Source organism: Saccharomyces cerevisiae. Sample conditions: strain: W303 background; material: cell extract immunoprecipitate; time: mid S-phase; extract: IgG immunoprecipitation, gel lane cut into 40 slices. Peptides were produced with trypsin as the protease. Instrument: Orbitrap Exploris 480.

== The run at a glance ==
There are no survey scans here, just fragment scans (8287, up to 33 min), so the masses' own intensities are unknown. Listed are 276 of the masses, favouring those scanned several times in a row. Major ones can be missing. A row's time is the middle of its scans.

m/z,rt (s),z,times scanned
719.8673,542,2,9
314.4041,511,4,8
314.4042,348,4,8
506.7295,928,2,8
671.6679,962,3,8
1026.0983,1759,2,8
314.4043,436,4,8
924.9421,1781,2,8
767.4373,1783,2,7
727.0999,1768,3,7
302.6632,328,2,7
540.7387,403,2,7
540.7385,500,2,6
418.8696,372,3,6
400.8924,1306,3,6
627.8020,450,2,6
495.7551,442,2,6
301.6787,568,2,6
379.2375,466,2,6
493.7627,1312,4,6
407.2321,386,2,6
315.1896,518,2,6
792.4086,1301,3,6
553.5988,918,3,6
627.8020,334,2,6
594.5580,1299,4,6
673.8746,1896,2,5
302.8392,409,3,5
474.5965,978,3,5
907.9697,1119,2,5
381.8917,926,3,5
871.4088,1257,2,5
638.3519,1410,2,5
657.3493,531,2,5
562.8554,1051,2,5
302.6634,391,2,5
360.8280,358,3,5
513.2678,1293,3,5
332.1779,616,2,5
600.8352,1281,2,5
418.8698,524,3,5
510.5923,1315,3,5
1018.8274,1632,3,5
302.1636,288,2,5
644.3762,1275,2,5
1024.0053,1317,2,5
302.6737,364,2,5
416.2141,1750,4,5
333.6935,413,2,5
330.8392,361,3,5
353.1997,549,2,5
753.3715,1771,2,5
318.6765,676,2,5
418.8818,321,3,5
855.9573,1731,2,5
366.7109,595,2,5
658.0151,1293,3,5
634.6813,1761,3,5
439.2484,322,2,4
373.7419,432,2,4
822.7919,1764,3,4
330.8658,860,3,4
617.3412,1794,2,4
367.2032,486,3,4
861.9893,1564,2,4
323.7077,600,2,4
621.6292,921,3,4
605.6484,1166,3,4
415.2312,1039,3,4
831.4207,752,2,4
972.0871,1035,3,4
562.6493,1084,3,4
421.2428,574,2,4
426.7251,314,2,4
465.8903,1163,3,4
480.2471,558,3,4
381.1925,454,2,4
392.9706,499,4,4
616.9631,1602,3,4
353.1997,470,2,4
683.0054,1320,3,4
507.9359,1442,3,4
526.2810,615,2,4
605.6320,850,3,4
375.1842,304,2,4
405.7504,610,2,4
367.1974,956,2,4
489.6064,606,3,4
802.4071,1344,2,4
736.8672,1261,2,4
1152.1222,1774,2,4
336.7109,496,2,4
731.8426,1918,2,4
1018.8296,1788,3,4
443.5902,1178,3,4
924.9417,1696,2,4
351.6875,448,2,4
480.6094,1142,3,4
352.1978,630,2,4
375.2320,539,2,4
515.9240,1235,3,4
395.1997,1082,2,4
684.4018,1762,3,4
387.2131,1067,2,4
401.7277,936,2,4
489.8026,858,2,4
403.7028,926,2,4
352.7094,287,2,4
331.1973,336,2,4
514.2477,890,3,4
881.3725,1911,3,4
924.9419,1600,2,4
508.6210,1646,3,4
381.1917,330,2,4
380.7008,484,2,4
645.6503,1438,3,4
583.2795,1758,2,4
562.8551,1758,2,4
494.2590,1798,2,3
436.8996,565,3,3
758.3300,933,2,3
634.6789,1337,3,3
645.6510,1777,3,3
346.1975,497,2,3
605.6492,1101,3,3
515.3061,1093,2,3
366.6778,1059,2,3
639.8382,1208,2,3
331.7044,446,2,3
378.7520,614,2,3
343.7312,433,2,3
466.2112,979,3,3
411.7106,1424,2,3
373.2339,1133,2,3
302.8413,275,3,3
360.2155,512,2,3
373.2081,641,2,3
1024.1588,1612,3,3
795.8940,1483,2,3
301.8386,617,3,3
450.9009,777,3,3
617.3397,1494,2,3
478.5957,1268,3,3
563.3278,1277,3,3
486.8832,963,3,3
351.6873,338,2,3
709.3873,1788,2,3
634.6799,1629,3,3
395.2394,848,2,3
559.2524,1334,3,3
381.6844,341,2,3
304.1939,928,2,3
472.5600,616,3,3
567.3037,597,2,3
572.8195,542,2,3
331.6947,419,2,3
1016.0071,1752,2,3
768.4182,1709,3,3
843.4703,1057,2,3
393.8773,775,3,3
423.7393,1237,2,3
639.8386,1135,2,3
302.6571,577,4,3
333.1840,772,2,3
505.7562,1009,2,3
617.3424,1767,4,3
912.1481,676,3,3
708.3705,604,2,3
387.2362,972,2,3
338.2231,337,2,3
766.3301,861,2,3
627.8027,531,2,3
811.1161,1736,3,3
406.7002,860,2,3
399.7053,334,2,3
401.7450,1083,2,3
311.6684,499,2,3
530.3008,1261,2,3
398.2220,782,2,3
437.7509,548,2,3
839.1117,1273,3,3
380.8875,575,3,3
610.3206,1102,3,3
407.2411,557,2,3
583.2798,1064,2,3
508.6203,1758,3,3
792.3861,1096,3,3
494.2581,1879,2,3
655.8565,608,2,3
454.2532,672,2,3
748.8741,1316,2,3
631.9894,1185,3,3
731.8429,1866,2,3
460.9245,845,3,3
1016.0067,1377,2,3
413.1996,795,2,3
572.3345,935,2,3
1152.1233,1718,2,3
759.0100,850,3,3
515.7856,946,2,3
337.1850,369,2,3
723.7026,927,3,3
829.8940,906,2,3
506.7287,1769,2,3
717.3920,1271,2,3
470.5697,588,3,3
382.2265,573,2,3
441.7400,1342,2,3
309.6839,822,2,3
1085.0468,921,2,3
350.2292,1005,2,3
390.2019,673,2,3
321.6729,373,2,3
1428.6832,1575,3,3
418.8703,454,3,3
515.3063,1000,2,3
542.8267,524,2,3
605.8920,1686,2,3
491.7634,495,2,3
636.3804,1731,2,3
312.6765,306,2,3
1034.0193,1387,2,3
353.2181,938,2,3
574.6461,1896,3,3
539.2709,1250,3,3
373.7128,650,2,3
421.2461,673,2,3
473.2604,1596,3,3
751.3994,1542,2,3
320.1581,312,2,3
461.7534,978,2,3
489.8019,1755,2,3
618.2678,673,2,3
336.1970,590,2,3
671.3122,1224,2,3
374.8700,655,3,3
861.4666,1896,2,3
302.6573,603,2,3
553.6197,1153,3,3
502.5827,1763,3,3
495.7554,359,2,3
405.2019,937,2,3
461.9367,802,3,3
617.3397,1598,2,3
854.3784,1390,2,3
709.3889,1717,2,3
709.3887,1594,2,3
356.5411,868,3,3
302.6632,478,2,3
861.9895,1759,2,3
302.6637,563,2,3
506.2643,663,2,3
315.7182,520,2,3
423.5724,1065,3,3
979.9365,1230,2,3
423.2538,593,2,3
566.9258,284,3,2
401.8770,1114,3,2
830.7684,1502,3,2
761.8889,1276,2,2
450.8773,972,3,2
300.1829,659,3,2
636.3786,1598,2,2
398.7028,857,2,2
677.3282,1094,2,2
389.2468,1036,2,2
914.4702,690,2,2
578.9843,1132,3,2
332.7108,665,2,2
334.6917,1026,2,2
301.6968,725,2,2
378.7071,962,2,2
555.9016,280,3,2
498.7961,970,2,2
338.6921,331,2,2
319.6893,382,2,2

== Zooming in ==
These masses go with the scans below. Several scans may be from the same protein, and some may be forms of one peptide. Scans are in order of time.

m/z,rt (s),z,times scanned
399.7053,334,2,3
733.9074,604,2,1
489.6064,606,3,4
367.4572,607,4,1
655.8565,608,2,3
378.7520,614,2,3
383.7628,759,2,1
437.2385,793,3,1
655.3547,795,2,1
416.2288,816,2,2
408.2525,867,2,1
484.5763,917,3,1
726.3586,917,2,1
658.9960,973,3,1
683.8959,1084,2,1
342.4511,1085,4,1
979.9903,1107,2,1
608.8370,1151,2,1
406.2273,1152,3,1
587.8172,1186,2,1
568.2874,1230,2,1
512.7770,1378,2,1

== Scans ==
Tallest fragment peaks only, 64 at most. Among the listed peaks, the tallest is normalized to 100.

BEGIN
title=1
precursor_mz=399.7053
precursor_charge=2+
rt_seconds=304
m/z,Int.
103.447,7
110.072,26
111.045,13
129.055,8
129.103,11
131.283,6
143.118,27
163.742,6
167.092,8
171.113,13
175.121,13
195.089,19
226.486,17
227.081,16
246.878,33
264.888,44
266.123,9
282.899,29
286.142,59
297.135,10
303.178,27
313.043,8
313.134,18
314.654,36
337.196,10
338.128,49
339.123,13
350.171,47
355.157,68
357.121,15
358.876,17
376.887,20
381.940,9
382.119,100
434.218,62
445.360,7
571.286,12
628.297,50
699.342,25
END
Ion assignments:
  175.121 y1
  303.178 y3
  434.218 y4
  571.286 y5
  286.142 y5++
  628.297 y6
  314.654 y6++
  699.342 y7
  350.171 y7++
  171.113 b2
  143.118 a2
  167.092 int. GH-CO
  195.089 int. GH
  266.123 int. AGH
  110.072 H immonium
Match: VAGHMAGR [99%]

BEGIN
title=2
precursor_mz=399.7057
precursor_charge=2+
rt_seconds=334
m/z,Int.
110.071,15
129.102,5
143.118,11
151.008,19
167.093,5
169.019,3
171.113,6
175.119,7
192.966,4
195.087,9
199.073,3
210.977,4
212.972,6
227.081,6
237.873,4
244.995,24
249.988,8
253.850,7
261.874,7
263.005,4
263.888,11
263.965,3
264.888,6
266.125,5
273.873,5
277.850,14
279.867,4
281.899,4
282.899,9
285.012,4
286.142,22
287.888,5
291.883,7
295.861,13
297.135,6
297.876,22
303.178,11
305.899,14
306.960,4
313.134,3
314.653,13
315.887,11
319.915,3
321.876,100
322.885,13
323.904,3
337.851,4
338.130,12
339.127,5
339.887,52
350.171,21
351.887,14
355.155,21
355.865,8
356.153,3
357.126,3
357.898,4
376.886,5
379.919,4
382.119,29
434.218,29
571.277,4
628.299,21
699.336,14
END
Same precursor as scan 1. The peaks in common include scan 1's y3, y4, y5, y5++, y6, y6++, y7 and y7++.
Ion assignments:
  175.119 y1
  303.178 y3
  434.218 y4
  571.277 y5
  286.142 y5++
  628.299 y6
  314.653 y6++
  699.336 y7
  350.171 y7++
  171.113 b2
  143.118 a2
  266.125 int. AGH
  110.071 H immonium
Match: VAGHMAGR [99%]

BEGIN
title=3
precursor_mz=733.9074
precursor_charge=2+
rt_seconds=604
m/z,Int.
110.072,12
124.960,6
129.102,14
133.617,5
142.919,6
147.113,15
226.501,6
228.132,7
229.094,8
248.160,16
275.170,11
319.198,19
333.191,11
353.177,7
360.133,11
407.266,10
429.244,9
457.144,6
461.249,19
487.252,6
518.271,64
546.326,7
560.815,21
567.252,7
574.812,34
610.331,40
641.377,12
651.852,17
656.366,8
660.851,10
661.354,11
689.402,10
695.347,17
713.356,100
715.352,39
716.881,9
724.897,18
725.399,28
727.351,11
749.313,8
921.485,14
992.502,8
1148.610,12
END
Ion assignments:
  147.113 y1
  248.160 y2
  319.198 y3
  546.326 y5
  656.366 b5
  921.485 b7
  461.249 b7++
  518.271 b8++
  1148.610 b9
  574.812 b9++
  610.331 b10++
  660.851 b11++
  129.102 y1-H2O
  333.191 y6-H2O++
  651.852 b11-H2O++
  724.897 prec-H2O++
  725.399 prec-NH3++
  228.132 int. NI
  110.072 H immonium
  661.354 b11++ 13C
Match: RKLEEQHNIATK [99%]

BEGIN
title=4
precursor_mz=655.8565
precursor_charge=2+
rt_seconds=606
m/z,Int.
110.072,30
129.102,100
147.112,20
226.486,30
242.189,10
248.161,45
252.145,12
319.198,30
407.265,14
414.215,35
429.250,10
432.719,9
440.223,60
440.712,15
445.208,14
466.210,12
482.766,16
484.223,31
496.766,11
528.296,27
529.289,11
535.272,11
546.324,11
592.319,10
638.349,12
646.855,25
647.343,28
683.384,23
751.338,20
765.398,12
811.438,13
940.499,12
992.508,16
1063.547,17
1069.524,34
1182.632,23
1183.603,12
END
Compared with scan 3, this peptide measures about 156.10 Da lighter. Shared peaks include scan 3's y1, y2, y3 and y5. Moved by the same mass, divided by the ion's charge: scan 3's b7 to 765.398 (b6 here), b8++ to 440.223 (b7++ here), b9 to 992.508 (b8 here), b9++ to 496.766 (b8++ here).
Ion assignments:
  147.112 y1
  248.161 y2
  319.198 y3
  546.324 y5
  683.384 y6
  811.438 y7
  940.499 y8
  1069.524 y9
  535.272 y9++
  1182.632 y10
  242.189 b2
  765.398 b6
  440.223 b7++
  992.508 b8
  496.766 b8++
  1063.547 b9
  129.102 y1-H2O
  529.289 y5-NH3
  646.855 prec-H2O++
  647.343 prec-NH3++
  110.072 H immonium
Match: KLEEQHNIATK [99%]

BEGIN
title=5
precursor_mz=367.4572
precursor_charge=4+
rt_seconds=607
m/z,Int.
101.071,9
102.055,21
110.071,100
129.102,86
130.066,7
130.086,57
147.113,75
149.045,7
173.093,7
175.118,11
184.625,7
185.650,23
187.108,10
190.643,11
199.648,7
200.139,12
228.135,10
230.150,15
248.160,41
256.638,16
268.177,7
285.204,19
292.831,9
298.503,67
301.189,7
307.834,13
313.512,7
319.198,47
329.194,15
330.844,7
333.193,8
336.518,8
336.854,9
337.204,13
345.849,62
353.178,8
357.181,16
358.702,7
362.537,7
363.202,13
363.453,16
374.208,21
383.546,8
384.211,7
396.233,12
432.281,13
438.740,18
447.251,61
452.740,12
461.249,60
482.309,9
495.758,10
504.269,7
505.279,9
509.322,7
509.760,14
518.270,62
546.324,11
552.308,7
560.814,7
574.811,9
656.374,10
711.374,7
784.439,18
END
The same neutral mass as scan 3, at another charge and at about the same time. The peaks in common include that scan's b5, b7++, b8++, b9++, y1, y2, y3 and y5.
Ion assignments:
  147.113 y1
  248.160 y2
  319.198 y3
  432.281 y4
  546.324 y5
  357.181 y9+++
  285.204 b2
  199.648 b3++
  656.374 b5
  784.439 b6
  461.249 b7++
  307.834 b7+++
  518.270 b8++
  345.849 b8+++
  574.811 b9++
  383.546 b9+++
  129.102 y1-H2O
  130.086 y1-NH3
  230.150 y2-H2O
  301.189 y3-H2O
  333.193 y6-H2O++
  268.177 b2-NH3
  190.643 b3-H2O++
  509.322 b4-H2O
  452.740 b7-NH3++
  509.760 b8-NH3++
  363.202 prec-NH3++++
  173.093 int. AT
  200.139 int. NI-CO
  228.135 int. NI
  101.071 Q immonium
  102.055 E immonium
  110.071 H immonium
  363.453 prec-NH3++++ 13C
Match: RKLEEQHNIATK [99%]

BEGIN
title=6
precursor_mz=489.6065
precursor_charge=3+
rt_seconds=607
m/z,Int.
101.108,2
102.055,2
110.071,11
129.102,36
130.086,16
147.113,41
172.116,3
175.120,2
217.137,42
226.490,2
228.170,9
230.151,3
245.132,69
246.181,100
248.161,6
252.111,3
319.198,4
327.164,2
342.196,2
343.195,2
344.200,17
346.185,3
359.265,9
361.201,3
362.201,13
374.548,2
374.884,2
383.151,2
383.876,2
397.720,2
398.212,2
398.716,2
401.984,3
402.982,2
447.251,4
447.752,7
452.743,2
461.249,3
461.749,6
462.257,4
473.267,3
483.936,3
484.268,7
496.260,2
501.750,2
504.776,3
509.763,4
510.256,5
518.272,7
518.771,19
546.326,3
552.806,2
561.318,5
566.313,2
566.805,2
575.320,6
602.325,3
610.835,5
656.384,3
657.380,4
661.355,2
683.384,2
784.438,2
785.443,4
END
The same neutral mass as scan 5, at another charge and at about the same time. Recurring here: that scan's b6, b7++, b8++, y1, y2, y3 and y5.
Ion assignments:
  147.113 y1
  248.161 y2
  319.198 y3
  546.326 y5
  683.384 y6
  342.196 y6++
  784.438 b6
  461.249 b7++
  518.272 b8++
  129.102 y1-H2O
  130.086 y1-NH3
  230.151 y2-H2O
  509.763 b8-NH3++
  483.936 prec-NH3+++
  101.108 K immonium
  102.055 E immonium
  110.071 H immonium
Match: RKLEEQHNIATK [99%]

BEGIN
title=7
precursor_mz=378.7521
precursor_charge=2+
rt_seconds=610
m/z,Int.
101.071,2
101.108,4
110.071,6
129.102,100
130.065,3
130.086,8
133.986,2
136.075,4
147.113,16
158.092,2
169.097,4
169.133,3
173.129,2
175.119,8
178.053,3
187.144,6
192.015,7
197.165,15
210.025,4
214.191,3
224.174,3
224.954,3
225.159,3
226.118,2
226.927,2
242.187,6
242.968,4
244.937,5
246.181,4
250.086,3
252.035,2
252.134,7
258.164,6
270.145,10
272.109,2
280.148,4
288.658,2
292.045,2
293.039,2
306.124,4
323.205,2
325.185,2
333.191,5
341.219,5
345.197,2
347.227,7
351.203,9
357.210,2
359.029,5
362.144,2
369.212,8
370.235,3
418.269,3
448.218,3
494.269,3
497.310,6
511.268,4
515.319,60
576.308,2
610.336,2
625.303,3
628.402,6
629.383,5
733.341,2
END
Ion assignments:
  147.113 y1
  246.181 y2
  347.227 y3
  418.269 y4
  515.319 y5
  258.164 y5++
  628.402 y6
  242.187 b2
  129.102 y1-H2O
  130.086 y1-NH3
  497.310 y5-H2O
  224.174 b2-H2O
  225.159 b2-NH3
  101.108 a1
  214.191 a2
  370.235 prec-NH3++
  252.134 int. PAT-H2O
  270.145 int. PAT
  369.212 int. PATV
Match: KIPATVK [99%]

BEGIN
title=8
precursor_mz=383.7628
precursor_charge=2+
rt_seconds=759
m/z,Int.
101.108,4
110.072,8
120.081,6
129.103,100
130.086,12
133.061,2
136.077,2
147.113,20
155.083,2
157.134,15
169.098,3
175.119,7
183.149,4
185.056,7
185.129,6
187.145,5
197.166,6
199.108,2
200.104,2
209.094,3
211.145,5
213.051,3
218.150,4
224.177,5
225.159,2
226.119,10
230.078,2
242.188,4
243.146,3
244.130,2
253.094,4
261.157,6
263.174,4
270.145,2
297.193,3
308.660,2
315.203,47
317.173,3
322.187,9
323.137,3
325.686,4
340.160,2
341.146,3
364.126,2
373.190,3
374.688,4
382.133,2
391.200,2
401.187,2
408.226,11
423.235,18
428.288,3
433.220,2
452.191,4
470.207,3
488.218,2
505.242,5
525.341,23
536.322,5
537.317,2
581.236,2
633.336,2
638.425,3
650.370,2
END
Ion assignments:
  147.113 y1
  218.150 y2
  315.203 y3
  428.288 y4
  525.341 y5
  263.174 y5++
  638.425 y6
  242.188 b2
  129.103 y1-H2O
  130.086 y1-NH3
  297.193 y3-H2O
  224.177 b2-H2O
  225.159 b2-NH3
  101.108 a1
Match: KLPLPAK [99%]

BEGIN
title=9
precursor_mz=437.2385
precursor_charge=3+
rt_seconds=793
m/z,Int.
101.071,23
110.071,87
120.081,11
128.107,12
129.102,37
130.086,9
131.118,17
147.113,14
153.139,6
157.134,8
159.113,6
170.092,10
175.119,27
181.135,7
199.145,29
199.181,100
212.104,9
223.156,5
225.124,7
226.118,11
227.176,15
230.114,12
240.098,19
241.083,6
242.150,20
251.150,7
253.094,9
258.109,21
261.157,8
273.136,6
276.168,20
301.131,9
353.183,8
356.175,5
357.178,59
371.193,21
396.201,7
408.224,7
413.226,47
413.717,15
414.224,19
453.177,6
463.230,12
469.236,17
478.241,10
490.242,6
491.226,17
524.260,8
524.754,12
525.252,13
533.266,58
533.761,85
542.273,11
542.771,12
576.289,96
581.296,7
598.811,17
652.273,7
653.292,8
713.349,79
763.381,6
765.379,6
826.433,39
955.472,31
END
Ion assignments:
  175.119 y1
  276.168 y2
  413.226 y3
  576.289 y4
  713.349 y5
  357.178 y5++
  826.433 y6
  413.717 y6++
  955.472 y7
  478.241 y7++
  542.273 y8++
  598.811 y9++
  227.176 b2
  396.201 y3-NH3
  469.236 y7-H2O++
  533.266 y8-H2O++
  533.761 y8-NH3++
  199.181 a2
  223.156 int. IH-CO
  230.114 int. QE-CO
  240.098 int. QE-H2O
  242.150 int. LQ
  251.150 int. IH
  258.109 int. QE
  273.136 int. HY-CO
  301.131 int. HY
  353.183 int. LQE-H2O
  371.193 int. LQE
  101.071 Q immonium
  110.071 H immonium
  542.771 y8++ 13C
Match: LLQEIHYHTR [99%]

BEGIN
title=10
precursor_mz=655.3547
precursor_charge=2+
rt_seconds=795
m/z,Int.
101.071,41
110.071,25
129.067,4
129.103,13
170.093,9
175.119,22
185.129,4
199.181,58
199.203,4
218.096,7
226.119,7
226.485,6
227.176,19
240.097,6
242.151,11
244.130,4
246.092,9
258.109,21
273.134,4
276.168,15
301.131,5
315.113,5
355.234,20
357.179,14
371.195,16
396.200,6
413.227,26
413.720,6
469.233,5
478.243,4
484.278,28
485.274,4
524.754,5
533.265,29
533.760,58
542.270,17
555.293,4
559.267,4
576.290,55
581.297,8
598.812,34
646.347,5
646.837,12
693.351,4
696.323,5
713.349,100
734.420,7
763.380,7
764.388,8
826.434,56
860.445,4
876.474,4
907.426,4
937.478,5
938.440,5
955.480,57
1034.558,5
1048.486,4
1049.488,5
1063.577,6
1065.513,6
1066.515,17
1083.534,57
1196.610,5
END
Same neutral mass as scan 9, at another charge and at about the same time. Shared peaks include that scan's y5, y5++, y6, y6++, y7, y7++, y8++ and y9++.
Ion assignments:
  175.119 y1
  276.168 y2
  413.227 y3
  576.290 y4
  713.349 y5
  357.179 y5++
  826.434 y6
  413.720 y6++
  955.480 y7
  478.243 y7++
  1083.534 y8
  542.270 y8++
  1196.610 y9
  598.812 y9++
  227.176 b2
  355.234 b3
  484.278 b4
  734.420 b6
  396.200 y3-NH3
  559.267 y4-NH3
  696.323 y5-NH3
  938.440 y7-NH3
  469.233 y7-H2O++
  1065.513 y8-H2O
  1066.515 y8-NH3
  533.265 y8-H2O++
  533.760 y8-NH3++
  199.181 a2
  646.347 prec-H2O++
  646.837 prec-NH3++
  240.097 int. QE-H2O
  242.151 int. LQ
  258.109 int. QE
  273.134 int. HY-CO
  301.131 int. HY
  371.195 int. LQE
  101.071 Q immonium
  110.071 H immonium
Match: LLQEIHYHTR [99%]

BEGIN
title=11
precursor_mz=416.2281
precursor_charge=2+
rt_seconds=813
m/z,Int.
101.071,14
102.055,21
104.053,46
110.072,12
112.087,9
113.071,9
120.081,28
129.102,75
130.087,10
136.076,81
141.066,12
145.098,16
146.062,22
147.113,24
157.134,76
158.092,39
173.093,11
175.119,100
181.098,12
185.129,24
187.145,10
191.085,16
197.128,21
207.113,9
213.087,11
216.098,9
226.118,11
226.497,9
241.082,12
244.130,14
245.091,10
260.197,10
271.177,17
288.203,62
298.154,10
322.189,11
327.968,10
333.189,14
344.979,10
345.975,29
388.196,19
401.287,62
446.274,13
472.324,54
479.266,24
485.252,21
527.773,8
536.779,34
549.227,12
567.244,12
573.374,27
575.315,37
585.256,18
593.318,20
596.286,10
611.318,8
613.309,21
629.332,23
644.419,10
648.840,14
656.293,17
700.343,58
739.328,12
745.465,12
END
Ion assignments: -
Match: no confident match

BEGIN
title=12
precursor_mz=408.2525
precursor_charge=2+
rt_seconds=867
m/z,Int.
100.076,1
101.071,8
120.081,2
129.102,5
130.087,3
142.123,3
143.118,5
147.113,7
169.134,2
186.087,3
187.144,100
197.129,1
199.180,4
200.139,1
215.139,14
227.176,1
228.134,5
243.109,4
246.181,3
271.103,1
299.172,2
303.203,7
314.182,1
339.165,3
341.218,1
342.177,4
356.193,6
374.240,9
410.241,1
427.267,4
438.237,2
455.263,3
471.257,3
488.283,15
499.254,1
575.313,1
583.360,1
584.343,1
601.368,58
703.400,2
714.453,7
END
Ion assignments:
  147.113 y1
  246.181 y2
  303.203 y3
  374.240 y4
  488.283 y5
  601.368 y6
  714.453 y7
  215.139 b2
  129.102 y1-H2O
  130.087 y1-NH3
  471.257 y5-NH3
  584.343 y6-NH3
  197.129 b2-H2O
  187.144 a2
  186.087 int. NA
  199.180 int. LL-CO
  200.139 int. LN-CO
  227.176 int. LL
  228.134 int. LN
  243.109 int. NAG
  299.172 int. LNA
  341.218 int. LLN
  342.177 int. NAGV
  356.193 int. LNAG
Match: TLLNAGVK [99%]

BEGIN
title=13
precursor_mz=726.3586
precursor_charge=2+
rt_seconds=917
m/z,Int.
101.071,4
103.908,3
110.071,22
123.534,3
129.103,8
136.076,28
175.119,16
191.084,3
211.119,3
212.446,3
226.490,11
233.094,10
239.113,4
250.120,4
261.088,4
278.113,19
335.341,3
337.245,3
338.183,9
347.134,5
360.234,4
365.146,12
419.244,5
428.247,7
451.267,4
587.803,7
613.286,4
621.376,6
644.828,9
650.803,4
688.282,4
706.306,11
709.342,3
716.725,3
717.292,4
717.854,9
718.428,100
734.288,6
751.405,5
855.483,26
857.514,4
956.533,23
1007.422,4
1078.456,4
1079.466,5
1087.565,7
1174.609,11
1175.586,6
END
Ion assignments:
  175.119 y1
  338.183 y2
  451.267 y3
  621.376 y5
  718.428 y6
  855.483 y7
  428.247 y7++
  956.533 y8
  1087.565 y9
  1174.609 y10
  587.803 y10++
  644.828 y11++
  278.113 b2
  365.146 b3
  734.288 b6
  261.088 b2-NH3
  347.134 b3-H2O
  250.120 a2
  717.854 prec-NH3++
  211.119 int. TH-CO
  233.094 int. MT
  239.113 int. TH
  110.071 H immonium
  136.076 Y immonium
Match: YNSMTHPVAIYR [99%]

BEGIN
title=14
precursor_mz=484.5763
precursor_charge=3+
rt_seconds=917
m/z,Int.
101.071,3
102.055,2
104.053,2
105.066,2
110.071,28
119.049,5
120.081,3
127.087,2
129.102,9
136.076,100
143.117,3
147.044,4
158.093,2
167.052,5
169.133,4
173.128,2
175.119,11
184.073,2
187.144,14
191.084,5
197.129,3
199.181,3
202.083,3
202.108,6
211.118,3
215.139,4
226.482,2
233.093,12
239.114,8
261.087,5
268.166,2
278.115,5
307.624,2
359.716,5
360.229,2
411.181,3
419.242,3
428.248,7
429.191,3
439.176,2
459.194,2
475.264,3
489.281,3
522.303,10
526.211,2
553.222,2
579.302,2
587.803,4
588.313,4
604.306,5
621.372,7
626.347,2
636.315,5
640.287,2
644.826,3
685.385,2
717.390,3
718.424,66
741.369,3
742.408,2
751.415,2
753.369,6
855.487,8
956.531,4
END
The same neutral mass as scan 13, at another charge and at about the same time. Shared peaks include that scan's y1, y5, y6, y7, y7++, y8, y10++ and y11++.
Ion assignments:
  175.119 y1
  522.303 y4
  621.372 y5
  718.424 y6
  359.716 y6++
  855.487 y7
  428.248 y7++
  956.531 y8
  587.803 y10++
  644.826 y11++
  278.115 b2
  158.093 y1-NH3
  636.315 y11-NH3++
  261.087 b2-NH3
  169.133 int. PV-CO
  184.073 int. NS-H2O
  197.129 int. PV
  202.083 int. NS
  211.118 int. TH-CO
  239.114 int. TH
  268.166 int. PVA
  104.053 M immonium
  110.071 H immonium
  136.076 Y immonium
Match: YNSMTHPVAIYR [99%]

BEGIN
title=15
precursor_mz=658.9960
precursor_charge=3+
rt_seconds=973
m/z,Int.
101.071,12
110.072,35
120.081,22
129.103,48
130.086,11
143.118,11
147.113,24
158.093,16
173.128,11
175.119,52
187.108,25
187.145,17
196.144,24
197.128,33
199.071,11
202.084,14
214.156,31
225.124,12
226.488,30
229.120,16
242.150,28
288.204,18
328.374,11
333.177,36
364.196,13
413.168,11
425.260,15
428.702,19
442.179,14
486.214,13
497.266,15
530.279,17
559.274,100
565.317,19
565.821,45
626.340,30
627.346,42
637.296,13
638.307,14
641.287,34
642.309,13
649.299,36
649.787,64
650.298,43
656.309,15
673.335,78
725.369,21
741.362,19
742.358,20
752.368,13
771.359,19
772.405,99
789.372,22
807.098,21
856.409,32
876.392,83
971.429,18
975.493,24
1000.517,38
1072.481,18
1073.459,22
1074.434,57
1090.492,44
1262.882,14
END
Ion assignments:
  147.113 y1
  333.177 y3
  559.274 y5
  789.372 y7
  876.392 y8
  1090.492 y10
  752.368 y14++
  673.335 b6
  772.405 b7
  1000.517 b9
  129.103 y1-H2O
  130.086 y1-NH3
  642.309 y6-H2O
  771.359 y7-H2O
  1072.481 y10-H2O
  1073.459 y10-NH3
  656.309 b6-NH3
  413.168 int. PEGE
Match: KM[Oxidation]PVSNVIDVSETPEGEK [98%]

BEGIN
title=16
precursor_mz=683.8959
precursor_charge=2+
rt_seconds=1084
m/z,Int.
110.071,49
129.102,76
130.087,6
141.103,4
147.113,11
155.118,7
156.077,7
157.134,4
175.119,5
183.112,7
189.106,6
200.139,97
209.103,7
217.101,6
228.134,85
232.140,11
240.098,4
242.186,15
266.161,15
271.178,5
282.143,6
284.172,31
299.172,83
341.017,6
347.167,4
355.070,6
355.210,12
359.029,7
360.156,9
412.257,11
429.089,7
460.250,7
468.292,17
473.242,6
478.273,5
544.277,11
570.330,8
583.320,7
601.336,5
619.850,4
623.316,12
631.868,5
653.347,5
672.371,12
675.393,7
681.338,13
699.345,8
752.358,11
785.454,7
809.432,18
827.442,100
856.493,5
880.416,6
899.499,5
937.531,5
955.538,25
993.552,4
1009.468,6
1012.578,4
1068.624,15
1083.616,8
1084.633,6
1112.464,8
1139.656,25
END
Ion assignments:
  147.113 y1
  284.172 y2
  355.210 y3
  468.292 y4
  583.320 y5
  827.442 y7
  955.538 y8
  478.273 y8++
  1068.624 y9
  1139.656 y10
  570.330 y10++
  228.134 b2
  299.172 b3
  412.257 b4
  899.499 b8
  1012.578 b9
  1083.616 b10
  129.102 y1-H2O
  130.087 y1-NH3
  266.161 y2-H2O
  809.432 y7-H2O
  937.531 y8-H2O
  282.143 b3-NH3
  200.139 a2
  271.178 a3
  209.103 int. AH
  242.186 int. LK
  360.156 int. PFD
  473.242 int. PFDI
  544.277 int. PFDIA
  681.338 int. PFDIAH
  110.071 H immonium
Match: NIALKPFDIAHK [99%]

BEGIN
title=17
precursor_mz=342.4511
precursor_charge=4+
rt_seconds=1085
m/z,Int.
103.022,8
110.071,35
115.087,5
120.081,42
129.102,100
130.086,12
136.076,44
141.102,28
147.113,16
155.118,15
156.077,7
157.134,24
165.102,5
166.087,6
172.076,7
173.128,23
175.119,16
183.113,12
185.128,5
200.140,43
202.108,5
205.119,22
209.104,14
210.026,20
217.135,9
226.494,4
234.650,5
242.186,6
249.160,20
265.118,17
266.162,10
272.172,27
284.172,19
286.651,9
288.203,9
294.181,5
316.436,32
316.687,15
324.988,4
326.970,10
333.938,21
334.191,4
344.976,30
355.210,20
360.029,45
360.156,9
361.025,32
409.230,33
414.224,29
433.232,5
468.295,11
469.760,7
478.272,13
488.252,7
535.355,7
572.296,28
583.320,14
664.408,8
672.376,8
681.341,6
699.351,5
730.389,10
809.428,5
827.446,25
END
Same neutral mass as scan 16, in a different charge state and at about the same time. The peaks in common include scan 16's y1, y2, y3, y4, y5, y7 and y8++.
Ion assignments:
  147.113 y1
  284.172 y2
  355.210 y3
  468.295 y4
  234.650 y4++
  583.320 y5
  730.389 y6
  827.446 y7
  414.224 y7++
  478.272 y8++
  129.102 y1-H2O
  130.086 y1-NH3
  266.162 y2-H2O
  809.428 y7-H2O
  469.760 y8-NH3++
  200.140 a2
  360.156 int. PFD
  488.252 int. KPFD
  681.341 int. PFDIAH
  110.071 H immonium
  120.081 F immonium
Match: NIALKPFDIAHK [99%]

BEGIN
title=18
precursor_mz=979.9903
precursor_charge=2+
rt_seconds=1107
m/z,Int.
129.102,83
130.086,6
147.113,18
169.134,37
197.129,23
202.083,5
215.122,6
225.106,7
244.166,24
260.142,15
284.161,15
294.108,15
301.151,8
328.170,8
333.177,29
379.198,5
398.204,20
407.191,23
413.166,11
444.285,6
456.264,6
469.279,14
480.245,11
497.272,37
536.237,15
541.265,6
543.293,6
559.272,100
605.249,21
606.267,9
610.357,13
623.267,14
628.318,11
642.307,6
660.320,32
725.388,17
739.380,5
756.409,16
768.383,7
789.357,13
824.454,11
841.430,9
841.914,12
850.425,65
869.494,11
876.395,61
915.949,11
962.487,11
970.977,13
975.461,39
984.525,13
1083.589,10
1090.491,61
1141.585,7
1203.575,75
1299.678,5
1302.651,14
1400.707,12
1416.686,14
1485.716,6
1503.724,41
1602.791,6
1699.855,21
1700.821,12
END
Compared with scan 15, the neutral mass is about 16.00 Da lighter. Shared peaks include that scan's y1, y3, y5, y7, y8 and y10. Shifted by that mass: scan 15's b7 to 756.409, b9 to 984.525.
Ion assignments:
  147.113 y1
  333.177 y3
  559.272 y5
  660.320 y6
  789.357 y7
  876.395 y8
  975.461 y9
  1090.491 y10
  1203.575 y11
  1302.651 y12
  1416.686 y13
  1503.724 y14
  1602.791 y15
  1699.855 y16
  850.425 y16++
  915.949 y17++
  260.142 b2
  456.264 b4
  543.293 b5
  756.409 b7
  869.494 b8
  984.525 b9
  1083.589 b10
  1299.678 b12
  1400.707 b13
  129.102 y1-H2O
  130.086 y1-NH3
  541.265 y5-H2O
  642.307 y6-H2O
  1485.716 y14-H2O
  841.914 y16-NH3++
  739.380 b7-NH3
  970.977 prec-H2O++
  169.134 int. PV-CO
  197.129 int. PV
  202.083 int. SN
  284.161 int. PVS
  301.151 int. VSN
  328.170 int. MPV
  398.204 int. PVSN
  413.166 int. PEGE
  497.272 int. PVSNV
  610.357 int. PVSNVI
Match: KMPVSNVIDVSETPEGEK [99%]

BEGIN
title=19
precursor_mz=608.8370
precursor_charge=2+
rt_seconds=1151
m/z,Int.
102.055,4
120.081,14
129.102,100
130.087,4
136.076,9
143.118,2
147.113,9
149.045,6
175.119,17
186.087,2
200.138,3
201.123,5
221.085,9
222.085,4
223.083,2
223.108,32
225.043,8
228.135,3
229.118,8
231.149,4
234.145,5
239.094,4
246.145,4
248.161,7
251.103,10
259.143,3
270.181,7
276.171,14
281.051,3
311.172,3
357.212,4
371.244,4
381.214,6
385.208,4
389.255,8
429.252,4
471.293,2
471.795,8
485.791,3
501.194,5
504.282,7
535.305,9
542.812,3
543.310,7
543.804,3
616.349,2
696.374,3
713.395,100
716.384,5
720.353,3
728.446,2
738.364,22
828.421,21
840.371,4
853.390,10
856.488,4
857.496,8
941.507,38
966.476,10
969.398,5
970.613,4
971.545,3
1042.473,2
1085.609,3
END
Ion assignments:
  175.119 y1
  713.395 y6
  828.421 y7
  941.507 y8
  535.305 y9++
  276.171 b2
  389.255 b3
  504.282 b4
  696.374 y6-NH3
  259.143 b2-NH3
  371.244 b3-H2O
  311.172 int. PNV
  357.212 int. KLD
  120.081 F immonium
Match: FKLDPNVIDR [99%]

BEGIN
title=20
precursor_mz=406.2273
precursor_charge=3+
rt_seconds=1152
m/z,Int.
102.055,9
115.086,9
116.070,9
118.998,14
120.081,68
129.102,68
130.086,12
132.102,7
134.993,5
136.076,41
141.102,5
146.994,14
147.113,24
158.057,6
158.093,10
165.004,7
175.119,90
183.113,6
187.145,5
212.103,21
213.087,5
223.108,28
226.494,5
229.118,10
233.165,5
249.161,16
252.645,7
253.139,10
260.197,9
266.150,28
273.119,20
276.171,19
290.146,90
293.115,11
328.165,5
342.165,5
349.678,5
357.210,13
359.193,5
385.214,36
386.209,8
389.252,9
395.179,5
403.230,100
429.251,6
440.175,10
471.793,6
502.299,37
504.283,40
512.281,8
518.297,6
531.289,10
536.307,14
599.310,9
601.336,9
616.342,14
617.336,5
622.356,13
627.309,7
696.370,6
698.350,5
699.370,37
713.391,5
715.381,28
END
Same neutral mass as scan 19, at another charge and at about the same time. Recurring here: that scan's b2, b3, b4, y1 and y6.
Ion assignments:
  175.119 y1
  290.146 y2
  403.230 y3
  502.299 y4
  616.342 y5
  713.391 y6
  276.171 b2
  389.252 b3
  504.283 b4
  252.645 b4++
  601.336 b5
  715.381 b6
  158.093 y1-NH3
  273.119 y2-NH3
  599.310 y5-NH3
  696.370 y6-NH3
  698.350 b6-NH3
  349.678 b6-NH3++
  212.103 int. PN
  213.087 int. DP
  229.118 int. LD
  120.081 F immonium
Match: FKLDPNVIDR [98%]

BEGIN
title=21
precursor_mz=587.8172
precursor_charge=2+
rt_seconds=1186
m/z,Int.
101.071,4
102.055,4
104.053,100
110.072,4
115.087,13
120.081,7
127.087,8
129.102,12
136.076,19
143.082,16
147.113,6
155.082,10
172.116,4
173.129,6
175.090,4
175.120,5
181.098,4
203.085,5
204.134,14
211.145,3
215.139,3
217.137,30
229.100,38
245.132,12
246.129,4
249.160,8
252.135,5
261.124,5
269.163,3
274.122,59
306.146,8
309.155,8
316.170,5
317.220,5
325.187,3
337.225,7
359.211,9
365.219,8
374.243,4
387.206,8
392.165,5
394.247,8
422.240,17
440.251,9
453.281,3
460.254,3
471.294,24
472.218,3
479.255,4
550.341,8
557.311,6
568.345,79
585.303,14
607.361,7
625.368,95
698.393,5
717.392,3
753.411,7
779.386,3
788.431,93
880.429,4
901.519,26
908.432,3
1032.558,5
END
Ion assignments:
  147.113 y1
  204.134 y2
  317.220 y3
  374.243 y4
  471.294 y5
  568.345 y6
  625.368 y7
  788.431 y8
  901.519 y9
  1032.558 y10
  143.082 b2
  274.122 b3
  387.206 b4
  129.102 y1-H2O
  115.087 a2
  246.129 a3
  359.211 a4
  127.087 int. GP-CO
  155.082 int. GP
  175.090 int. AM-CO
  203.085 int. AM
  217.137 int. ML-CO
  245.132 int. ML
  252.135 int. GPP
  309.155 int. GPPG
  316.170 int. AML
  325.187 int. PGIG
  365.219 int. PPGI
  422.240 int. PPGIG
  104.053 M immonium
  136.076 Y immonium
Match: AAMLYGPPGIGK [99%]

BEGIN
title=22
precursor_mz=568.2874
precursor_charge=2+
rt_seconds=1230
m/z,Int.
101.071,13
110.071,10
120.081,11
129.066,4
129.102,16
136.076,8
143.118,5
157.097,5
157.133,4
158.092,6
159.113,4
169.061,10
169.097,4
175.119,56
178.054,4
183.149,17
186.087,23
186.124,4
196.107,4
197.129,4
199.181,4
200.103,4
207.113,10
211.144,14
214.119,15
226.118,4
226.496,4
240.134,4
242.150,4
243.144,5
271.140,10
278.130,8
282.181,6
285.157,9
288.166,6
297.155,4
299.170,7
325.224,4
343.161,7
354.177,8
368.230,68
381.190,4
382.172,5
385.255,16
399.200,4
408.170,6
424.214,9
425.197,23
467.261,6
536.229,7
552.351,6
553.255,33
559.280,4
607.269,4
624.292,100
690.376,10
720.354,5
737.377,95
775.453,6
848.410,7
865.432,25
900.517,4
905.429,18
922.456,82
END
Ion assignments:
  175.119 y1
  278.130 y2
  425.197 y3
  553.255 y4
  624.292 y5
  737.377 y6
  865.432 y7
  922.456 y8
  214.119 b3
  271.140 b4
  399.200 b5
  158.092 y1-NH3
  408.170 y3-NH3
  536.229 y4-NH3
  607.269 y5-NH3
  720.354 y6-NH3
  848.410 y7-NH3
  905.429 y8-NH3
  196.107 b3-H2O
  381.190 b5-H2O
  382.172 b5-NH3
  186.124 a3
  243.144 a4
  559.280 prec-H2O++
  129.102 int. GV-CO
  157.097 int. GV
  186.087 int. GQ
  200.103 int. AQ
  242.150 int. QL
  285.157 int. VGQ
  299.170 int. GQL
  101.071 Q immonium
  120.081 F immonium
Match: GGVGQLAQFCR [99%]

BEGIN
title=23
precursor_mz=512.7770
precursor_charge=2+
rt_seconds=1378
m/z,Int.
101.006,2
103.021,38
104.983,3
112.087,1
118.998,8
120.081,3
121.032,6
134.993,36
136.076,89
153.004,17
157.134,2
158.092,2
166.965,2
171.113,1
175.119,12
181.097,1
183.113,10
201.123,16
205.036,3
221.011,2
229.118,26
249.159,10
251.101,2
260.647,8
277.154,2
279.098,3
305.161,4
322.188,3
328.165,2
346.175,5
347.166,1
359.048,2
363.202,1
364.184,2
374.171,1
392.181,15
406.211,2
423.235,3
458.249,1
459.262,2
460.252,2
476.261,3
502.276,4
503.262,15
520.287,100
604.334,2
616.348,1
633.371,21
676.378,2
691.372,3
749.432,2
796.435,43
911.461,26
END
Ion assignments:
  175.119 y1
  322.188 y2
  423.235 y3
  520.287 y4
  260.647 y4++
  633.371 y5
  796.435 y6
  911.461 y7
  229.118 b2
  392.181 b3
  158.092 y1-NH3
  305.161 y2-NH3
  406.211 y3-NH3
  502.276 y4-H2O
  503.262 y4-NH3
  616.348 y5-NH3
  374.171 b3-H2O
  201.123 a2
  364.184 a3
  249.159 int. YL-CO
  251.101 int. DY-CO
  277.154 int. YL
  279.098 int. DY
  328.165 int. PTF-H2O
  346.175 int. PTF
  459.262 int. LPTF
  112.087 R-NH3 immonium
  120.081 F immonium
  136.076 Y immonium
Match: LDYLPTFR [99%]

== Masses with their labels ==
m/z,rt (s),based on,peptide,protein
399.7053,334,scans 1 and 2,VAGHMAGR,RFC1
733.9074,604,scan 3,RKLEEQHNIATK,RFC1
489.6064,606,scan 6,RKLEEQHNIATK,RFC1
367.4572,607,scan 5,RKLEEQHNIATK,RFC1
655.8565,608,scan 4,KLEEQHNIATK,RFC1
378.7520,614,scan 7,KIPATVK,RFC1
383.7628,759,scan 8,KLPLPAK,RFC1
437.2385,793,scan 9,LLQEIHYHTR,RFC1
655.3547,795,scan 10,LLQEIHYHTR,RFC1
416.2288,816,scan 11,unknown,-
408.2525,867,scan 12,TLLNAGVK,RFC1
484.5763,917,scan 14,YNSMTHPVAIYR,RFC1
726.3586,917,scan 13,YNSMTHPVAIYR,RFC1
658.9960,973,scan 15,KM[Oxidation]PVSNVIDVSETPEGEK,RFC1
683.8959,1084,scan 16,NIALKPFDIAHK,RFC1
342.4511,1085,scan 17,NIALKPFDIAHK,RFC1
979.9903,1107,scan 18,KMPVSNVIDVSETPEGEK,RFC1
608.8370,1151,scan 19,FKLDPNVIDR,RFC1
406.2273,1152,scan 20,FKLDPNVIDR,RFC1
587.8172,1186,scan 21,AAMLYGPPGIGK,RFC1
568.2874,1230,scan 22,GGVGQLAQFCR,RFC1
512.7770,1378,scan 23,LDYLPTFR,RFC1

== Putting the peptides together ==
- Scans 1, 2, 3, 4, 5, 6, 7, 8, 9, 10, 12, 13, 14, 15, 16, 17, 18, 19, 20, 21, 22 and 23: 14 peptides of Replication factor C subunit 1 (RFC1, P38630). These scans cover residues 51-75, 248-259, 348-359, 386-393, 435-445, 496-505, 546-557, 656-663, 682-691, 703-710, 761-767 and 774-785 of its 861 residues.